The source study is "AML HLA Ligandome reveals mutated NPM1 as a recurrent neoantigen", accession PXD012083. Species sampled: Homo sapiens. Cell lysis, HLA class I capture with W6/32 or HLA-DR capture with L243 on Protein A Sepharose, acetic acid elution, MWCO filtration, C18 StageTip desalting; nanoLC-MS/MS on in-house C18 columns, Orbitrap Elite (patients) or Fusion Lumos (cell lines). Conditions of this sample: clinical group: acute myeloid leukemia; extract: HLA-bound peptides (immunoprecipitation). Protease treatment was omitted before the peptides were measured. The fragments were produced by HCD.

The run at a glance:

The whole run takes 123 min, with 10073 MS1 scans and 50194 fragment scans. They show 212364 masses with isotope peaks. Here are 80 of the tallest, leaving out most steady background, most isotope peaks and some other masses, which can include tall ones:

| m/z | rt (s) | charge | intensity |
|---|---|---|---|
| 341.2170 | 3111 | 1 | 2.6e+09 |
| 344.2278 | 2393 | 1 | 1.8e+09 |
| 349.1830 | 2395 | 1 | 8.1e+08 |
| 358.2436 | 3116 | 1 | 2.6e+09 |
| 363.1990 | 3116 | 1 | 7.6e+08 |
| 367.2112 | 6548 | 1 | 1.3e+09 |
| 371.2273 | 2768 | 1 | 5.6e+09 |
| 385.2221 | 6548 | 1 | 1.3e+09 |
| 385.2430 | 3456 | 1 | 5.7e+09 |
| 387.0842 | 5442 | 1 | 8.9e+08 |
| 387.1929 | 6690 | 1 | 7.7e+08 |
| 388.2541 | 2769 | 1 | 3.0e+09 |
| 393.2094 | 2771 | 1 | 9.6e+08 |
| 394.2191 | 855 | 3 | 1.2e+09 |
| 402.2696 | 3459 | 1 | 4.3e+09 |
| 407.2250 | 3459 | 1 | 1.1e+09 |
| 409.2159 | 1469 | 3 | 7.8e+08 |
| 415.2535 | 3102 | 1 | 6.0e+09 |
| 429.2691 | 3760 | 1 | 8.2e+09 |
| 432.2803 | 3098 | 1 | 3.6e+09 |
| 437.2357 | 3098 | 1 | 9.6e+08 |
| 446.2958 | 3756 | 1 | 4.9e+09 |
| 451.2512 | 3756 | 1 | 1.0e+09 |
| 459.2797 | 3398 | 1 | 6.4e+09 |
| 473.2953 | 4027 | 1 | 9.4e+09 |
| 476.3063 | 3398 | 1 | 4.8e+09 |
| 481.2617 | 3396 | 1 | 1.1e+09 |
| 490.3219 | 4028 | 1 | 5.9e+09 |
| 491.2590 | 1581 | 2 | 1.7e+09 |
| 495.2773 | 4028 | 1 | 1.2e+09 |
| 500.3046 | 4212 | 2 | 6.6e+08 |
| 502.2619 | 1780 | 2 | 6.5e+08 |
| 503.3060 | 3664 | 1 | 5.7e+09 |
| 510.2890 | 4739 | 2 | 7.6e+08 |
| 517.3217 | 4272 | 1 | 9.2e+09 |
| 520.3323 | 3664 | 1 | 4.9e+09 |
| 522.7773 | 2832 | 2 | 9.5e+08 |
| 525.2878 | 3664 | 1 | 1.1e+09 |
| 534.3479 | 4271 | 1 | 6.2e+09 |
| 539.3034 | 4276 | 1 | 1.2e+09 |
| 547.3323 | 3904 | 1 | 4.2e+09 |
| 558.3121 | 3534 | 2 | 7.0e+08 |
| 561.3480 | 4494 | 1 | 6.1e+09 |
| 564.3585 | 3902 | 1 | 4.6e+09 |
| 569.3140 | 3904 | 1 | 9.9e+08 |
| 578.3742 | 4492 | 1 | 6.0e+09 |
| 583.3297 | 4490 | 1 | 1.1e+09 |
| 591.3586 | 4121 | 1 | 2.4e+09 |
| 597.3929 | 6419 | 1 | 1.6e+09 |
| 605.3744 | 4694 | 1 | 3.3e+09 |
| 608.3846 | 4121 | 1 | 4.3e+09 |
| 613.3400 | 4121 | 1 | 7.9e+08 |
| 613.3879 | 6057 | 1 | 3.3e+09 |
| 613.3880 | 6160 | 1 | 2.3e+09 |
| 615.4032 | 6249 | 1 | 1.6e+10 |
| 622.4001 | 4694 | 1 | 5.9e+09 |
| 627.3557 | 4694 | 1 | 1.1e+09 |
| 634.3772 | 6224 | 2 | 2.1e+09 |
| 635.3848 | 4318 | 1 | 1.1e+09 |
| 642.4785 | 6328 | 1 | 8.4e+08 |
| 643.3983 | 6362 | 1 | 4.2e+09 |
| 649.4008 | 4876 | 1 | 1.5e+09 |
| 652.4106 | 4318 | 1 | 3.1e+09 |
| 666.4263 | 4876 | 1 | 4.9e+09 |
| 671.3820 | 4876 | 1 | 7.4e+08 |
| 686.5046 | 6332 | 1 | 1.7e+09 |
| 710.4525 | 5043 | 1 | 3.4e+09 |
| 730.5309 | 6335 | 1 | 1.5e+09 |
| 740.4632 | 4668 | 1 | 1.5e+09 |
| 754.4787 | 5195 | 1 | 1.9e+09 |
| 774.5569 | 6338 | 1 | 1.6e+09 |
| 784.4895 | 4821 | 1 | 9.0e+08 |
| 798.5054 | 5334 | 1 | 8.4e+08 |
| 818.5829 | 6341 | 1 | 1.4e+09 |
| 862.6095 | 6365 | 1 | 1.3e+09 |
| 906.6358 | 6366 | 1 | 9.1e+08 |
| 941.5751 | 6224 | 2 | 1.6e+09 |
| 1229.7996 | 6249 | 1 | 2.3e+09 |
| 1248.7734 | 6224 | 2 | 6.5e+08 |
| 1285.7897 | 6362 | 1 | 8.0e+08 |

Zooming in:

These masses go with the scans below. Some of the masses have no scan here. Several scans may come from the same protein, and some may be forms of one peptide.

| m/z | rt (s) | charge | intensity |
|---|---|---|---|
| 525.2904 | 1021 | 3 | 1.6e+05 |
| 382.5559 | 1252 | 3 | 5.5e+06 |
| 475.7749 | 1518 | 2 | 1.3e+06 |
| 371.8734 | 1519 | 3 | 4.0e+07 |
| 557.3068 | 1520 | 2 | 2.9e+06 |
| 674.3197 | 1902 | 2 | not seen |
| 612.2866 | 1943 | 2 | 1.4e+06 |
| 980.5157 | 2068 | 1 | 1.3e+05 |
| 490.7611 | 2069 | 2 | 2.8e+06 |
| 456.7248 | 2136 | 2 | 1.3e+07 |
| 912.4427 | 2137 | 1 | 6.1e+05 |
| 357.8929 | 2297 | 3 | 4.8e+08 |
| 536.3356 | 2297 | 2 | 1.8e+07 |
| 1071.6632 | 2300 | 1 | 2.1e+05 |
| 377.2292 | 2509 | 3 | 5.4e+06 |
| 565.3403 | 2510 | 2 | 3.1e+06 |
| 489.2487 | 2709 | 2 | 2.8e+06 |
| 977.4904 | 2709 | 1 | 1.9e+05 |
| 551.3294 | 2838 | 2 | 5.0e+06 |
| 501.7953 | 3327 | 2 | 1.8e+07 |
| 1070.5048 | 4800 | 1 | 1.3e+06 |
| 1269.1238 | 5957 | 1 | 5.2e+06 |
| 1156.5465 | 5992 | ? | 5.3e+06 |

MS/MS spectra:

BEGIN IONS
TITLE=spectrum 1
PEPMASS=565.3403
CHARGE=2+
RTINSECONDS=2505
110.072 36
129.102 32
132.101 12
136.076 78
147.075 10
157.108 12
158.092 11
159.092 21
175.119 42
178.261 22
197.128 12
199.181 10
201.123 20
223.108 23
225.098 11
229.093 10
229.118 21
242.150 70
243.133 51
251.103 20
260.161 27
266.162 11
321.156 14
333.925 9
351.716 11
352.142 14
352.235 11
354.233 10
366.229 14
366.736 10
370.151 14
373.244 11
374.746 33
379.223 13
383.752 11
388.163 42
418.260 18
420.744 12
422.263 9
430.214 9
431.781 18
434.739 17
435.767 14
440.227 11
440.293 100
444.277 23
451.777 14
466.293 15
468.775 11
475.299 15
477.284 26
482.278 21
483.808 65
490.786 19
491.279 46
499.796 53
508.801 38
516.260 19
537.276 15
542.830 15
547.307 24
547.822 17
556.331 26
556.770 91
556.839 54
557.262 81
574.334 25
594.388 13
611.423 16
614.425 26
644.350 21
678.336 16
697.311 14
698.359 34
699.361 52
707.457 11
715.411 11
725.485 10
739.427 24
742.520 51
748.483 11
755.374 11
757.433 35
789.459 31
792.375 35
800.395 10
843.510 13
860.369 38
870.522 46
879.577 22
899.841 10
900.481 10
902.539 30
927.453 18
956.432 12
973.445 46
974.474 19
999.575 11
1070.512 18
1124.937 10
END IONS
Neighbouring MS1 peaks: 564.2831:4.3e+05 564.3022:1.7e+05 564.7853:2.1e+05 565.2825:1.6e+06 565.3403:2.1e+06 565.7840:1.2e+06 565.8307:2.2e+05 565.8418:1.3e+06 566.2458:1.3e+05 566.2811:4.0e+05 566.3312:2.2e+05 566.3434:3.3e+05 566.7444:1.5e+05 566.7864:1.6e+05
Leading candidate: YSHKKILQL (prob. 99%)
Source protein: Phosphatidylinositol 3,4,5-trisphosphate 5-phosphatase 1 (INPP5D, Q92835)
Fragment annotation:
440.293	y7(2+)
136.076	imm(Y)
242.150	y2-H2O
483.808	y8(2+)
499.796	b8(2+)
742.520	y6
243.133	y2-NH3
870.522	b7
491.279	b8-NH3(2+)
388.163	b3
110.072	imm(H)
757.433	b6
260.161	y2
614.425	y5
556.331	precursor-H2O(2+)
739.427	b6-H2O
223.108	a2
879.577	y7
644.350	b5
251.103	b2
490.786	b8-H2O(2+)
516.260	b4
431.781	y7-NH3(2+)
475.299	y8-NH3(2+)
435.767	b7(2+)
370.151	b3-H2O
379.223	b6(2+)
132.101	y1
373.244	y3
725.485	y6-NH3

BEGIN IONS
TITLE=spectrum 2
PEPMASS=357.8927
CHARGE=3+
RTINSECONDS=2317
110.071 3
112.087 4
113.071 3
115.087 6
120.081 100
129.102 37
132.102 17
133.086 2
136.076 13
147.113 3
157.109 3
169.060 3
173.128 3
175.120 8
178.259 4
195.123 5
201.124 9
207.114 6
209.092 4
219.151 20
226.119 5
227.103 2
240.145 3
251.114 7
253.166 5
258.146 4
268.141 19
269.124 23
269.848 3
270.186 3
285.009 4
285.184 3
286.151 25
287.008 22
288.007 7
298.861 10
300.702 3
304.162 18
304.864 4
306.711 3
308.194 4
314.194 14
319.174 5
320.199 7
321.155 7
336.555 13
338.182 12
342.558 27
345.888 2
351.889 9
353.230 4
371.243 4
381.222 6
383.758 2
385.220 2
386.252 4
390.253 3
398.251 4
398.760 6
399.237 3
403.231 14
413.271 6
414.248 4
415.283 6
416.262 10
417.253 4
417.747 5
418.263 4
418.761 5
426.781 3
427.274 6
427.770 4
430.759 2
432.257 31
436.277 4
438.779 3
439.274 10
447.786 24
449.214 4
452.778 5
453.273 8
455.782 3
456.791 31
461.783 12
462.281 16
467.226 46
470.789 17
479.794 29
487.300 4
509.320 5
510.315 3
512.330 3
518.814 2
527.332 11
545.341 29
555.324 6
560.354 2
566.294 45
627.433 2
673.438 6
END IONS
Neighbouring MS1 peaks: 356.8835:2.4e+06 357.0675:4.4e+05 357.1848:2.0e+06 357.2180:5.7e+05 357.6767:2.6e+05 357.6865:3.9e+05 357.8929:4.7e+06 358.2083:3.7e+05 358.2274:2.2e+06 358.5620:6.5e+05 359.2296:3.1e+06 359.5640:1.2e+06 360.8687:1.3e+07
Leading candidate: ERLKIRGSL (prob. 99%)
Source protein: Small ribosomal subunit protein eS25 (RPS25, P62851)
Fragment annotation:
432.257	y4
545.341	y5
286.151	b2
269.124	b2-NH3
268.141	b2-H2O
132.102	y1
470.789	b8(2+)
462.281	b8-NH3(2+)
461.783	b8-H2O(2+)
527.332	b4
201.124	y2-H2O
351.889	precursor-H2O(3+)
673.438	y6
381.222	b3-H2O
427.274	b7(2+)
398.760	b6(2+)
418.761	b7-NH3(2+)
509.320	b4-H2O
418.263	b7-H2O(2+)
112.087	imm(R-NH3)
414.248	y4-H2O
371.243	a3
258.146	y3-H2O
399.237	b3
390.253	b6-NH3(2+)

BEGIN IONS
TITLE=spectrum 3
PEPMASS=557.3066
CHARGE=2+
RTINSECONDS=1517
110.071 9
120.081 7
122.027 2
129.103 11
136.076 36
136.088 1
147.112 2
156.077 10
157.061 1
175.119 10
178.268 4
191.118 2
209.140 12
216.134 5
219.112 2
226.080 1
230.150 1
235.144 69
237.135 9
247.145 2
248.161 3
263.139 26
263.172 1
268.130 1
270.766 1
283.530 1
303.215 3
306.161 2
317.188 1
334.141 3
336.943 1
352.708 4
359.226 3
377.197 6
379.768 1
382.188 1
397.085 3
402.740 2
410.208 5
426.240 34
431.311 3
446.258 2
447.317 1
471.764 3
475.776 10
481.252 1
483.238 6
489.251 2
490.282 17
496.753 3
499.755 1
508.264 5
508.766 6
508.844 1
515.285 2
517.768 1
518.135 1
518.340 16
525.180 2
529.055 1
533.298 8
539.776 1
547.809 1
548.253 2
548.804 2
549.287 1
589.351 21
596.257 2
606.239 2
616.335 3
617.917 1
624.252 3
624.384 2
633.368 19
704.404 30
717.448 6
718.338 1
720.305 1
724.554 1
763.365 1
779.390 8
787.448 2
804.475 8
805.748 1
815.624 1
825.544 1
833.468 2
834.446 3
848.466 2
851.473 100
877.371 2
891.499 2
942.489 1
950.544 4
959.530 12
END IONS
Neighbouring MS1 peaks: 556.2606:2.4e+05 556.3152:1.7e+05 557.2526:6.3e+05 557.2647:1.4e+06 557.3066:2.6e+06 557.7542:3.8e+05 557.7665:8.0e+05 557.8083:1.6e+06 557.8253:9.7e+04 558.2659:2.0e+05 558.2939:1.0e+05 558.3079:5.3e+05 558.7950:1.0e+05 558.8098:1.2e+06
Leading candidate: YVFADSKKR (prob. 99%)
Source protein: Phosphatidylinositol 3,4,5-trisphosphate 5-phosphatase 1 (INPP5D, Q92835)
Fragment annotation:
851.473	y7
235.144	a2
136.076	imm(Y)
426.240	y7(2+)
704.404	y6
263.139	b2
633.368	y5
518.340	y4
475.776	y8(2+)
175.119	y1
120.081	imm(F)
410.208	b3
216.134	internal-SK
352.708	y6(2+)
950.544	y8
303.215	y2
431.311	y3
834.446	y7-NH3
334.141	internal-FAD
219.112	internal-FA
833.468	y7-H2O
191.118	internal-FA-CO
247.145	internal-VF
317.188	y5(2+)

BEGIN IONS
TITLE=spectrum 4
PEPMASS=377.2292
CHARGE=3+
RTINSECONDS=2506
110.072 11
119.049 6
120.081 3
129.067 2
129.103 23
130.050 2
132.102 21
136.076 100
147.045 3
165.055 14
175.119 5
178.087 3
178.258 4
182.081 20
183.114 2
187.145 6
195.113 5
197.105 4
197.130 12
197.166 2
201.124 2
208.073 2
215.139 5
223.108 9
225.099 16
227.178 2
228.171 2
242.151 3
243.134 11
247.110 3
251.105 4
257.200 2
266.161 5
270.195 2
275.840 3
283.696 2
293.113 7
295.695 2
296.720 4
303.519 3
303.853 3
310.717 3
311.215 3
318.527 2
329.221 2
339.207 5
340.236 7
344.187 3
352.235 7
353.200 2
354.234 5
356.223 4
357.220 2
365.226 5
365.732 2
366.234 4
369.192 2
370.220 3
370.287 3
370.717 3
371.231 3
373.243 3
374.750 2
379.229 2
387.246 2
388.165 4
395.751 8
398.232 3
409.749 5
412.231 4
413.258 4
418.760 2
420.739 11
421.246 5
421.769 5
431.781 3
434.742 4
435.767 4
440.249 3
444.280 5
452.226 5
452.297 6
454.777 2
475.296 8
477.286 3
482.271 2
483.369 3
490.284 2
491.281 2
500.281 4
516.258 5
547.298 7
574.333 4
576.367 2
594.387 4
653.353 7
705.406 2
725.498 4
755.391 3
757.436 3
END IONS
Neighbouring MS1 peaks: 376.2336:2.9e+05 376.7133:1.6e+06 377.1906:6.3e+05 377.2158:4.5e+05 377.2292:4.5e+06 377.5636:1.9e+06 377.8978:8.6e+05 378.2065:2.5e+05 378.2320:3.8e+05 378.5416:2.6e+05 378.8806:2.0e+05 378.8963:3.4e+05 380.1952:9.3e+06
Same neutral mass as scan 1, at another charge and at about the same time. Shared peaks include that scan's b2, b3, b4, b6, b6(2+), b7(2+), y1 and y3.
Leading candidate: YSHKKILQL (prob. 95%)
Source protein: Phosphatidylinositol 3,4,5-trisphosphate 5-phosphatase 1 (INPP5D, Q92835)
Fragment annotation:
136.076	imm(Y)
132.102	y1
110.072	imm(H)
243.134	y2-NH3
223.108	a2
475.296	y8-NH3(2+)
516.258	b4
388.165	b3
435.767	b7(2+)
725.498	y6-NH3
356.223	y3-NH3
251.105	b2
431.781	y7-NH3(2+)
371.231	precursor-H2O(3+)
242.151	y2-H2O
370.220	b6-H2O(2+)
483.369	internal-KKIL
757.436	b6
373.243	y3
370.717	b6-NH3(2+)
379.229	b6(2+)
491.281	b8-NH3(2+)

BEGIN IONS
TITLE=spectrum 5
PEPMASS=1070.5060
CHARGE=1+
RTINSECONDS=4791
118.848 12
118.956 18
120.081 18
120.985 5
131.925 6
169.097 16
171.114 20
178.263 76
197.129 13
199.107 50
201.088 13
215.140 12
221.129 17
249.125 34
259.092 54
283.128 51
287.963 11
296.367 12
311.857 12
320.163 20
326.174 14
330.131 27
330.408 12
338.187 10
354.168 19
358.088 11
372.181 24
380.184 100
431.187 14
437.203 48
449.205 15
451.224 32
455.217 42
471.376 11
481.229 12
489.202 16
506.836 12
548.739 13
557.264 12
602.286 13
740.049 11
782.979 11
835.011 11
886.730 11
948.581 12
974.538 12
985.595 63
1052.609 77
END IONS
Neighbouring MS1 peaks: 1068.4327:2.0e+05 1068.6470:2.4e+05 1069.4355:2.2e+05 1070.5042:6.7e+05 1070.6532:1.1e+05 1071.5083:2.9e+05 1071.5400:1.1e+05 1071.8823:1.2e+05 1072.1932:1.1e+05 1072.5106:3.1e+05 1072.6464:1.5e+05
Leading candidate: EEITFAPTY (prob. 95%)
Source protein: Phosphatidylinositol 3,4,5-trisphosphate 5-phosphatase 1 (INPP5D, Q92835)
Fragment annotation:
380.184	y3
259.092	b2
283.128	y2
455.217	b4-H2O
451.224	y4
372.181	b3
320.163	internal-TFA
120.081	imm(F)
602.286	b5-H2O

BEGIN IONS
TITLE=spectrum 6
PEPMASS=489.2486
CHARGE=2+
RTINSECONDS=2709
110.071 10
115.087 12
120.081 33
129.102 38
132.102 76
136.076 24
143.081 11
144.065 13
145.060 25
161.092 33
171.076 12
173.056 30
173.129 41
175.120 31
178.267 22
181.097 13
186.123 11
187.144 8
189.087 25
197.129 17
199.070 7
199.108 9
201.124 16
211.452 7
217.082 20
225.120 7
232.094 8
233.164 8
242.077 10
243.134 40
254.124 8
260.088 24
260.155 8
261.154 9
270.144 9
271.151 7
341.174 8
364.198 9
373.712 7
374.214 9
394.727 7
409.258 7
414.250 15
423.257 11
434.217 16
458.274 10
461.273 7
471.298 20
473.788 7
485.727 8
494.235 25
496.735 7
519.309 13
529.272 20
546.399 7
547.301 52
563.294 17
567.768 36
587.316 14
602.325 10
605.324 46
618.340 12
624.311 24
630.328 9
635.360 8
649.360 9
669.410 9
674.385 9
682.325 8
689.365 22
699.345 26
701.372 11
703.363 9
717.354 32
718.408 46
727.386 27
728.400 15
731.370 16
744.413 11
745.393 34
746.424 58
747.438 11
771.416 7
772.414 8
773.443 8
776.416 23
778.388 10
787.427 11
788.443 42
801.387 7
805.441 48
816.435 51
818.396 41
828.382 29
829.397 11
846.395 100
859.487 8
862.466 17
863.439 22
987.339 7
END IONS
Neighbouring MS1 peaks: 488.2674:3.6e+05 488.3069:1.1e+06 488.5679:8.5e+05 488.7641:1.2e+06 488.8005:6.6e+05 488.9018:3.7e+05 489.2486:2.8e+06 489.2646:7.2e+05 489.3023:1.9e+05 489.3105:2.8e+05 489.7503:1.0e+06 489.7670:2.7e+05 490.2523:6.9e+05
Leading candidate: DGSIRTSEL (prob. 99%)
Source protein: Succinate dehydrogenase [ubiquinone] flavoprotein subunit, mitochondrial (SDHA, P31040)
Fragment annotation:
846.395	b8
132.102	y1
805.441	y7
605.324	y5
718.408	y6
818.396	a8
243.134	y2-H2O
717.354	b7
173.056	b2
828.382	b8-H2O
699.345	b7-H2O
145.060	a2
260.088	b3
529.272	b5
862.466	y8
587.316	y5-H2O
787.427	y7-H2O
242.077	b3-H2O
458.274	internal-SIRT
232.094	a3

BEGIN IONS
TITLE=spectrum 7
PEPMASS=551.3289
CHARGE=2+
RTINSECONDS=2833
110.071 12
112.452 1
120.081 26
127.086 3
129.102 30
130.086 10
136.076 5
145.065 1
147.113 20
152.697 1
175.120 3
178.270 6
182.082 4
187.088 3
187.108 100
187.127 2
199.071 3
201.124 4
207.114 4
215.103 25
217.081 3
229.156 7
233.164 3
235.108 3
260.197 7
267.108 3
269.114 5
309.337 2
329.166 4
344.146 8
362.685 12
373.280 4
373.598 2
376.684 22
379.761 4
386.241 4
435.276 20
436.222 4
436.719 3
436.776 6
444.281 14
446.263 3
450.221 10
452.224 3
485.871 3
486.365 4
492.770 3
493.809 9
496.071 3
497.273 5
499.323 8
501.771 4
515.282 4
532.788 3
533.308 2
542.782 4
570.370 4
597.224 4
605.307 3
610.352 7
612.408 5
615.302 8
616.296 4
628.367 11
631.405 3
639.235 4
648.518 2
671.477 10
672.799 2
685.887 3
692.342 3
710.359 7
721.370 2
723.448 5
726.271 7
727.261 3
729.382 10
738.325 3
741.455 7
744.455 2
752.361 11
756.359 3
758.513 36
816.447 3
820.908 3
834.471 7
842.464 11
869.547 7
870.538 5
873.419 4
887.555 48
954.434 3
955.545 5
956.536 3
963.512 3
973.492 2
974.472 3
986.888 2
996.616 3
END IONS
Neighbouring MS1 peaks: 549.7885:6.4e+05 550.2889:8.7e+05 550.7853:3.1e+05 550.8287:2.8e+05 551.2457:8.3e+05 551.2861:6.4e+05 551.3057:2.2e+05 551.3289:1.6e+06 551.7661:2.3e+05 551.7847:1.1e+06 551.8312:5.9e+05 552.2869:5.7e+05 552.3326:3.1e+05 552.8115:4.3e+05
Leading candidate: DVESGKLIIK (prob. 99%)
Source protein: Phosphatidylinositol 3,4,5-trisphosphate 5-phosphatase 1 (INPP5D, Q92835)
Fragment annotation:
187.108	a2
887.555	y8
758.513	y7
129.102	y1-H2O
215.103	b2
147.113	y1
435.276	y8-H2O(2+)
444.281	y8(2+)
842.464	b8
130.086	y1-NH3
729.382	b7
671.477	y6
344.146	b3
869.547	y8-H2O
260.197	y2
870.538	y8-NH3
955.545	b9
386.241	internal-SGKL
616.296	b6
379.761	y7(2+)
373.280	y3
486.365	y4
199.071	internal-ES-H2O
217.081	internal-ES

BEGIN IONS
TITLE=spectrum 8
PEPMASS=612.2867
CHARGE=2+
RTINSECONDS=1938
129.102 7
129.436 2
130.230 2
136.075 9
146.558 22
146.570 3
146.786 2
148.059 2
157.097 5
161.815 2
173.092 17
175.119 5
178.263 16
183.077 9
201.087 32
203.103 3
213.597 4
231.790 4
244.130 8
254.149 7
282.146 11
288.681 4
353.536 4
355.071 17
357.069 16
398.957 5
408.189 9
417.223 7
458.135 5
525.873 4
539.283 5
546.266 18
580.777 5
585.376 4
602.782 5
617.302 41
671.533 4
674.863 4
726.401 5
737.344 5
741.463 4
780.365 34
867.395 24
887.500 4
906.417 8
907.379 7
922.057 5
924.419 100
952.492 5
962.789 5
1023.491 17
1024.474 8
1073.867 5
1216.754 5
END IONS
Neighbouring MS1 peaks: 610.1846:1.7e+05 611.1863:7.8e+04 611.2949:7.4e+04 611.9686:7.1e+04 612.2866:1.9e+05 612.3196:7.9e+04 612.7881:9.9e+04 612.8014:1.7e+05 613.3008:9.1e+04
Leading candidate: EAVGSYAENQR (prob. 99%)
Source protein: Cleavage stimulation factor subunit 3 (CSTF3, Q12996)
Fragment annotation:
924.419	y8
617.302	y5
780.365	y6
201.087	b2
867.395	y7
546.266	y4
1023.491	y9
173.092	a2
282.146	b3-H2O
136.075	imm(Y)
183.077	b2-H2O
906.417	y8-H2O
244.130	internal-VGS
417.223	y3
129.102	internal-VG-CO
175.119	y1
157.097	internal-VG

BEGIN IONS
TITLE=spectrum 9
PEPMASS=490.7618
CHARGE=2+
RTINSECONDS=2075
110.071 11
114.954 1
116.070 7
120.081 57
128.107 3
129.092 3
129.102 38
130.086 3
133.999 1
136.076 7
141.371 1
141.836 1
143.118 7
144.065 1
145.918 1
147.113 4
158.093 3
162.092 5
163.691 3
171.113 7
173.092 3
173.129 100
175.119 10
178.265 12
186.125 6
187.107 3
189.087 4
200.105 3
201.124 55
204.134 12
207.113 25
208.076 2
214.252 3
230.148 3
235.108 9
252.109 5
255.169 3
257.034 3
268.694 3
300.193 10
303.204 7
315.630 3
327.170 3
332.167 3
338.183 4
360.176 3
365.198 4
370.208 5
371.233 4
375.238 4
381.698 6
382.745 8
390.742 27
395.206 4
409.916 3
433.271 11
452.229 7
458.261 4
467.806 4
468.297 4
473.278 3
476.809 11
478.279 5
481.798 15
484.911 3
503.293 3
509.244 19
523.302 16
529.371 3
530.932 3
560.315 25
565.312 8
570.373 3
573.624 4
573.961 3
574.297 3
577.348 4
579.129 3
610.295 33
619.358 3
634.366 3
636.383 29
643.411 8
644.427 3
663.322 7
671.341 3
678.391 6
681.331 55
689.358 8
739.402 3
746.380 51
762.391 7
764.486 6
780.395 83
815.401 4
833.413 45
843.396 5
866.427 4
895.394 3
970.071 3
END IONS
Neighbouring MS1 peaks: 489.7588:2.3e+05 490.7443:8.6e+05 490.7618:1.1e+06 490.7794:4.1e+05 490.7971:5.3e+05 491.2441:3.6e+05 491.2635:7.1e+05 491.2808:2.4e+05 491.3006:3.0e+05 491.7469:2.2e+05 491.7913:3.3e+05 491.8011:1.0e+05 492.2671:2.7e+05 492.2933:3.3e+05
Leading candidate: TVVATGGYGR (prob. 99%)
Source protein: Succinate dehydrogenase [ubiquinone] flavoprotein subunit, mitochondrial (SDHA, P31040)
Fragment annotation:
173.129	a2
780.395	y8
201.124	b2
681.331	y7
610.295	y6
509.244	y5
175.119	y1
300.193	b3
136.076	imm(Y)
452.229	y4
663.322	y7-H2O
762.391	y8-H2O
381.698	y8-H2O(2+)
395.206	y3
371.233	b4
158.093	y1-NH3
332.167	y7-H2O(2+)
Likely interfering peptide: FSGEGQSLR, 2+, precursor 490.74. Ions: b2 235.108, y3 375.238, y4 503.293, y5 560.315, y6 689.358, y7 746.380, y8 833.413

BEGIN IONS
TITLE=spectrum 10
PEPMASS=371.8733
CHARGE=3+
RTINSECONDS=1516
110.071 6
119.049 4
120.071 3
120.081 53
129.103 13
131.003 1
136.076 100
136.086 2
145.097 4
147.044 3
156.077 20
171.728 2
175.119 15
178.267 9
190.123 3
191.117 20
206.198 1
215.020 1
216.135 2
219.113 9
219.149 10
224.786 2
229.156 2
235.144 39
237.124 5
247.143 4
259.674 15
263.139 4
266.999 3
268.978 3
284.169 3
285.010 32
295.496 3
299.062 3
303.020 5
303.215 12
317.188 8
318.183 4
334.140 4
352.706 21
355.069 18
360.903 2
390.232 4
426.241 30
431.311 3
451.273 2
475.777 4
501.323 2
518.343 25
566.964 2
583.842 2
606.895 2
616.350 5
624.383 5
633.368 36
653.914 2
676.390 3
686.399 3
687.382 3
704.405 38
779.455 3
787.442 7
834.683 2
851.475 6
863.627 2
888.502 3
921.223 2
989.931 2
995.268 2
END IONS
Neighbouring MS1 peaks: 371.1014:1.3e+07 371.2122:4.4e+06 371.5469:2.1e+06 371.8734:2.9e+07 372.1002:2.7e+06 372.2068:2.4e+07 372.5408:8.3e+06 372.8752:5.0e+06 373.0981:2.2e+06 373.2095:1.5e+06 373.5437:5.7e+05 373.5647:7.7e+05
Same neutral mass as scan 3, at another charge and at about the same time. Recurring here: that scan's y4, y5, y5(2+), y6, y6(2+), y7, y7(2+) and y8(2+).
Leading candidate: YVFADSKKR (prob. 99%)
Source protein: Phosphatidylinositol 3,4,5-trisphosphate 5-phosphatase 1 (INPP5D, Q92835)
Fragment annotation:
136.076	imm(Y)
120.081	imm(F)
235.144	a2
704.405	y6
633.368	y5
426.241	y7(2+)
518.343	y4
352.706	y6(2+)
191.117	internal-FA-CO
175.119	y1
259.674	y4(2+)
303.215	y2
219.149	internal-VF-CO
219.113	internal-FA
317.188	y5(2+)
851.475	y7
318.183	internal-VFA
263.139	b2
475.777	y8(2+)
334.140	internal-FAD
247.143	internal-VF
687.382	y6-NH3
431.311	y3
686.399	y6-H2O
216.135	internal-SK

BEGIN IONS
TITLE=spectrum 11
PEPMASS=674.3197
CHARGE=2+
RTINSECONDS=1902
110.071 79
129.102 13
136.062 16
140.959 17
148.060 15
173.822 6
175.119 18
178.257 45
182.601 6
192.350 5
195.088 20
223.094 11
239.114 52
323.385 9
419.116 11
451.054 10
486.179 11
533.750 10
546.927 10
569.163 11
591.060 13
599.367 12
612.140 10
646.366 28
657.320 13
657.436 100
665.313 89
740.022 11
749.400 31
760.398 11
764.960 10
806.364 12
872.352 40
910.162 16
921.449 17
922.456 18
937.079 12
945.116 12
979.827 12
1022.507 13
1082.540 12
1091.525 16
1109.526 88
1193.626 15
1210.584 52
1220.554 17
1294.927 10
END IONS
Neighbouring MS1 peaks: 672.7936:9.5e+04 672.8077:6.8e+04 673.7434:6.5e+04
Leading candidate: HTSTGDGTAMITR (prob. 99%)
Source protein: Succinate dehydrogenase [ubiquinone] flavoprotein subunit, mitochondrial (SDHA, P31040)
Fragment annotation:
665.313	precursor-H2O(2+)
1109.526	y11
110.071	imm(H)
239.114	b2
1210.584	y12
749.400	y7
175.119	y1
922.456	y9 isotope
921.449	y9
1091.525	y11-H2O

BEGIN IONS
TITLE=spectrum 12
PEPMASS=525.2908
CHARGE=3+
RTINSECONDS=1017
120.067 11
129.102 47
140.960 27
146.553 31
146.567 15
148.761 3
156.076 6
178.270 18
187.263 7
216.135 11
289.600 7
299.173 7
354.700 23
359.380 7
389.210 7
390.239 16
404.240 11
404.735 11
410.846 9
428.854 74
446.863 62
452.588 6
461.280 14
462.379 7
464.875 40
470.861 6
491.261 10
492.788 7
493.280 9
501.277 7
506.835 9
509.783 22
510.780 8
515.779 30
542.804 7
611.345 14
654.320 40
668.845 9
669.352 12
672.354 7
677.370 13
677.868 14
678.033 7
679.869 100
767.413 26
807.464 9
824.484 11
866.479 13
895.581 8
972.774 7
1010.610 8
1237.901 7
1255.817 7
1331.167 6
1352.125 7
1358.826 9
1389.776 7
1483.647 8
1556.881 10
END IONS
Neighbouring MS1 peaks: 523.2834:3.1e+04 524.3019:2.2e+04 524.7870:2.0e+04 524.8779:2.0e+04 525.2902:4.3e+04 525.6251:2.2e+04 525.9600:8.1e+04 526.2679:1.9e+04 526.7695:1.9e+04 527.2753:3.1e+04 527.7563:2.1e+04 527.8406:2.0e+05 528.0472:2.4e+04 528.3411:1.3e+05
Leading candidate: SKHRAQVIYTRNT (prob. 99%)
Source protein: Small ribosomal subunit protein eS25 (RPS25, P62851)
Fragment annotation:
679.869	y11(2+)
654.320	y5
767.413	y6
354.700	b6(2+)
611.345	y10(2+)
866.479	y7
216.135	b2
404.240	b7(2+)
120.067	y1
491.261	y4
807.464	b7
299.173	internal-AQV

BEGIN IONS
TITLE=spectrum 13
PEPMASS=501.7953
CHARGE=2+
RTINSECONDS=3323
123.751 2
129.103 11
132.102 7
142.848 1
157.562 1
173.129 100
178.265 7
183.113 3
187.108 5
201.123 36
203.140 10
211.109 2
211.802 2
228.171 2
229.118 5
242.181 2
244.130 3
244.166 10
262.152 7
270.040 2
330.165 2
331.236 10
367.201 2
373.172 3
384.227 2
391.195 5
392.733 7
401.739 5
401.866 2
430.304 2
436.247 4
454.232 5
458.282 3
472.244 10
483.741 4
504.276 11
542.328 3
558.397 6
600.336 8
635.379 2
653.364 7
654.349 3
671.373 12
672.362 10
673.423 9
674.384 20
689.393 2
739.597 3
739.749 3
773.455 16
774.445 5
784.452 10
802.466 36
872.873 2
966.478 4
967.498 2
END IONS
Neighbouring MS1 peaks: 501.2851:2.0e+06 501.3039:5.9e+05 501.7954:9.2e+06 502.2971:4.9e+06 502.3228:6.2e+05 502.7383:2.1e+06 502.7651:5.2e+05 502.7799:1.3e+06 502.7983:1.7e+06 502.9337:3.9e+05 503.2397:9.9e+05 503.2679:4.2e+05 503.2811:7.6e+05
Leading candidate: SIEDKVKAL (prob. 99%)
Source protein: Phosphatidylinositol 3,4,5-trisphosphate 5-phosphatase 1 (INPP5D, Q92835)
Fragment annotation:
173.129	a2
201.123	b2
802.466	y7
331.236	y3
203.140	y2
472.244	internal-EDKV
784.452	y7-H2O
672.362	b6
673.423	y6
392.733	y7-H2O(2+)
132.102	y1
558.397	y5
401.739	y7(2+)
436.247	b8(2+)
183.113	b2-H2O
458.282	y8(2+)
654.349	b6-H2O
244.130	internal-DK
373.172	internal-EDK
330.165	b3
430.304	y4
228.171	internal-KV
Likely interfering peptide: EVVGIIESR, 2+, precursor 501.29. Ions: b2 229.118, y2 262.152, y3 391.195, y4 504.276, y6 674.384, y7 773.455

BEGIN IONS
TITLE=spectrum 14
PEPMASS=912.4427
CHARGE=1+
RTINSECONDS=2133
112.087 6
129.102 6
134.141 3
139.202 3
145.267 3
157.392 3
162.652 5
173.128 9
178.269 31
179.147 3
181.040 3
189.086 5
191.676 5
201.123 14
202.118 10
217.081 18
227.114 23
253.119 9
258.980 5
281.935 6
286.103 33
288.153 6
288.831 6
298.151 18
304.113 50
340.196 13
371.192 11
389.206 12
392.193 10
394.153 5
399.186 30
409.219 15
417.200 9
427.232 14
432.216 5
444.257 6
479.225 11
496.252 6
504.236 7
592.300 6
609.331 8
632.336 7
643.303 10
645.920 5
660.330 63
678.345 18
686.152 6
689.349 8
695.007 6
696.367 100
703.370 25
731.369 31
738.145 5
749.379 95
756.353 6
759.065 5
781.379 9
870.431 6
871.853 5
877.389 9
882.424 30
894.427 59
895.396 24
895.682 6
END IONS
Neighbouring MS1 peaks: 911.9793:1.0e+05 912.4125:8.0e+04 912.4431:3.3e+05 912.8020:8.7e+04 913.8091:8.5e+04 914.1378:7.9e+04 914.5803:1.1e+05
Leading candidate: SESISRAY (prob. 99%)
Source protein: Phosphatidylinositol 3,4,5-trisphosphate 5-phosphatase 1 (INPP5D, Q92835)
Fragment annotation:
696.367	y6
660.330	b6
894.427	precursor-H2O
304.113	b3
731.369	b7
399.186	b4-H2O
703.370	a7
217.081	b2
409.219	y3
201.123	internal-SI
389.206	a4
479.225	y4-NH3
643.303	b6-NH3
173.128	internal-SI-CO
417.200	b4
253.119	y2
609.331	y5
504.236	b5
632.336	a6
496.252	y4
112.087	imm(R-NH3)
444.257	internal-SISR
288.153	internal-SIS
189.086	a2

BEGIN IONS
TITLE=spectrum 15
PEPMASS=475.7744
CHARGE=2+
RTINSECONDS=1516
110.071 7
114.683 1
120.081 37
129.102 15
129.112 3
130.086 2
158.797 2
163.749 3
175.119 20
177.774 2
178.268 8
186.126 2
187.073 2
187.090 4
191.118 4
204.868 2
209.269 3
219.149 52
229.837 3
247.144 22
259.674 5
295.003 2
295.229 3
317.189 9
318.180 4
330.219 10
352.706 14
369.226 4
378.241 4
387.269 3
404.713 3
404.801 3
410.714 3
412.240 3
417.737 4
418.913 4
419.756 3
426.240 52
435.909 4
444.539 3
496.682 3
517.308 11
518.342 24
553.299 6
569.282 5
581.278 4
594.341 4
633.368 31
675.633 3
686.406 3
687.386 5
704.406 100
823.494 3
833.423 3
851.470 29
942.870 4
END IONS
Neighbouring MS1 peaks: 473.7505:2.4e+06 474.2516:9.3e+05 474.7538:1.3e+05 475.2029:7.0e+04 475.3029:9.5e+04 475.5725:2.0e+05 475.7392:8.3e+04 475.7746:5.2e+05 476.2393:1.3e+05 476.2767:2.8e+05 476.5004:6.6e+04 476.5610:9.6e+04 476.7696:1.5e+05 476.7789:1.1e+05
Against scan 10, the neutral mass is about 163.06 Da lighter. Recurring here: that scan's y4, y4(2+), y5, y5(2+), y6, y6(2+), y7 and y7(2+).
Leading candidate: VFADSKKR (prob. 95%)
Source protein: Phosphatidylinositol 3,4,5-trisphosphate 5-phosphatase 1 (INPP5D, Q92835)
Fragment annotation:
704.406	y6
426.240	y7(2+)
219.149	a2
120.081	imm(F)
633.368	y5
851.470	y7
518.342	y4
247.144	b2
175.119	y1
352.706	y6(2+)
317.189	y5(2+)
687.386	y6-NH3
259.674	y4(2+)
318.180	b3
129.112	imm(R)
187.073	internal-AD

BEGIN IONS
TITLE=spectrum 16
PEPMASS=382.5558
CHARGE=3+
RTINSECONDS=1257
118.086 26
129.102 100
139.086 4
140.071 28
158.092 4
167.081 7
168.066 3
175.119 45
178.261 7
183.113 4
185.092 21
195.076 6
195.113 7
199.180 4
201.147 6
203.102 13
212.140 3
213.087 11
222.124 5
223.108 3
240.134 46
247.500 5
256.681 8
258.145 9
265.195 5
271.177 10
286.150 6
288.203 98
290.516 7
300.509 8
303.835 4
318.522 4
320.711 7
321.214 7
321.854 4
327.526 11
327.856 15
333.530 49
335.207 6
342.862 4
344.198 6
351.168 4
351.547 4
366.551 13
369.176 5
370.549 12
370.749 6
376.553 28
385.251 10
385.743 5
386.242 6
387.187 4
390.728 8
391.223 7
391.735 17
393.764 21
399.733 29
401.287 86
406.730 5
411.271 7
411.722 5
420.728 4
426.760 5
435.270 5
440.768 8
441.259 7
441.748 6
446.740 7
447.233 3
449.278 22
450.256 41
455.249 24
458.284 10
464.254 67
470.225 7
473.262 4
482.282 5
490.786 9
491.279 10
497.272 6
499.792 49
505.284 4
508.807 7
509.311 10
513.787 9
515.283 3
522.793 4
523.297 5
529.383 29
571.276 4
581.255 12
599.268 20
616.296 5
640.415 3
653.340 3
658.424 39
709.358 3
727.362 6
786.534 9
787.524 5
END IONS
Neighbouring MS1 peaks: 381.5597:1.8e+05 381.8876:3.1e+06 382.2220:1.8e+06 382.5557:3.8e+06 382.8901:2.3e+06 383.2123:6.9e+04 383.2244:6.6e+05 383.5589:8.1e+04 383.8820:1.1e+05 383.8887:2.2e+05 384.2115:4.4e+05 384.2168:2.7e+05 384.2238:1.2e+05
Leading candidate: ETEKEKILR (prob. 99%)
Source protein: Phosphatidylinositol 3,4,5-trisphosphate 5-phosphatase 1 (INPP5D, Q92835)
Fragment annotation:
288.203	y2
401.287	y3
175.119	y1
658.424	y5
529.383	y4
376.553	precursor-H2O(3+)
449.278	y7-H2O(2+)
393.764	y6(2+)
599.268	b5-H2O
203.102	a2
213.087	b2-H2O
271.177	y2-NH3
458.284	y7(2+)
385.251	y6-NH3(2+)
256.681	y4-NH3(2+)
508.807	y8(2+)
470.225	b4-H2O
320.711	y5-H2O(2+)
727.362	b6-H2O
386.242	internal-KEK
201.147	y3(2+)
265.195	y4(2+)
369.176	internal-EKE-H2O
420.728	b7-H2O(2+)
387.187	internal-EKE
158.092	y1-NH3
515.283	internal-EKEK
640.415	y5-H2O

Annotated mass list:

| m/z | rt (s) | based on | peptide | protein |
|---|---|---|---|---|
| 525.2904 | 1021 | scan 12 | SKHRAQVIYTRNT | RPS25 |
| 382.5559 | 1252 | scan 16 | ETEKEKILR | INPP5D |
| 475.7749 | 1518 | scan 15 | VFADSKKR | INPP5D |
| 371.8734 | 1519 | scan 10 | YVFADSKKR | INPP5D |
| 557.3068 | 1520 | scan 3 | YVFADSKKR | INPP5D |
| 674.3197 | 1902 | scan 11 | HTSTGDGTAMITR | SDHA |
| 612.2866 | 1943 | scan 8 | EAVGSYAENQR | CSTF3 |
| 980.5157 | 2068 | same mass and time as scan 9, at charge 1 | TVVATGGYGR | SDHA |
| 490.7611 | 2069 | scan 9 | TVVATGGYGR | SDHA |
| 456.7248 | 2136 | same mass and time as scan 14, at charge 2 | SESISRAY | INPP5D |
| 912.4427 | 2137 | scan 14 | SESISRAY | INPP5D |
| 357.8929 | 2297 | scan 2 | ERLKIRGSL | RPS25 |
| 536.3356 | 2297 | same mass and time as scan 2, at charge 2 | ERLKIRGSL | RPS25 |
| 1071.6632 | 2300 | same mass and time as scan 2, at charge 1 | ERLKIRGSL | RPS25 |
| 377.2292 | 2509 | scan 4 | YSHKKILQL | INPP5D |
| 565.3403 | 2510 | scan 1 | YSHKKILQL | INPP5D |
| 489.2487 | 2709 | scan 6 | DGSIRTSEL | SDHA |
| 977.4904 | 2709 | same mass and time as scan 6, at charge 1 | DGSIRTSEL | SDHA |
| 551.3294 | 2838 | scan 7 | DVESGKLIIK | INPP5D |
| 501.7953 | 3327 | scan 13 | SIEDKVKAL | INPP5D |
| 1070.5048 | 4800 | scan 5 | EEITFAPTY | INPP5D |
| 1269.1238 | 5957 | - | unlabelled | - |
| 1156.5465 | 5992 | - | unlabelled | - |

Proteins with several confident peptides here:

- Scans 1, 3, 4, 5, 7, 10, 13, 14, 15 and 16: 8 peptides of Phosphatidylinositol 3,4,5-trisphosphate 5-phosphatase 1 (INPP5D, Q92835). These scans cover residues 33-40, 274-282, 319-328, 339-347, 362-370, 373-381 and 636-644 of its 1189 residues.
- Scans 2 and 12: 2 peptides of Small ribosomal subunit protein eS25 (RPS25, P62851). These scans cover residues 75-83 and 101-113 of its 125 residues.
- Scans 6, 9 and 11: 3 peptides of Succinate dehydrogenase [ubiquinone] flavoprotein subunit, mitochondrial (SDHA, P31040). These scans cover residues 252-261, 270-282 and 503-511 of its 664 residues.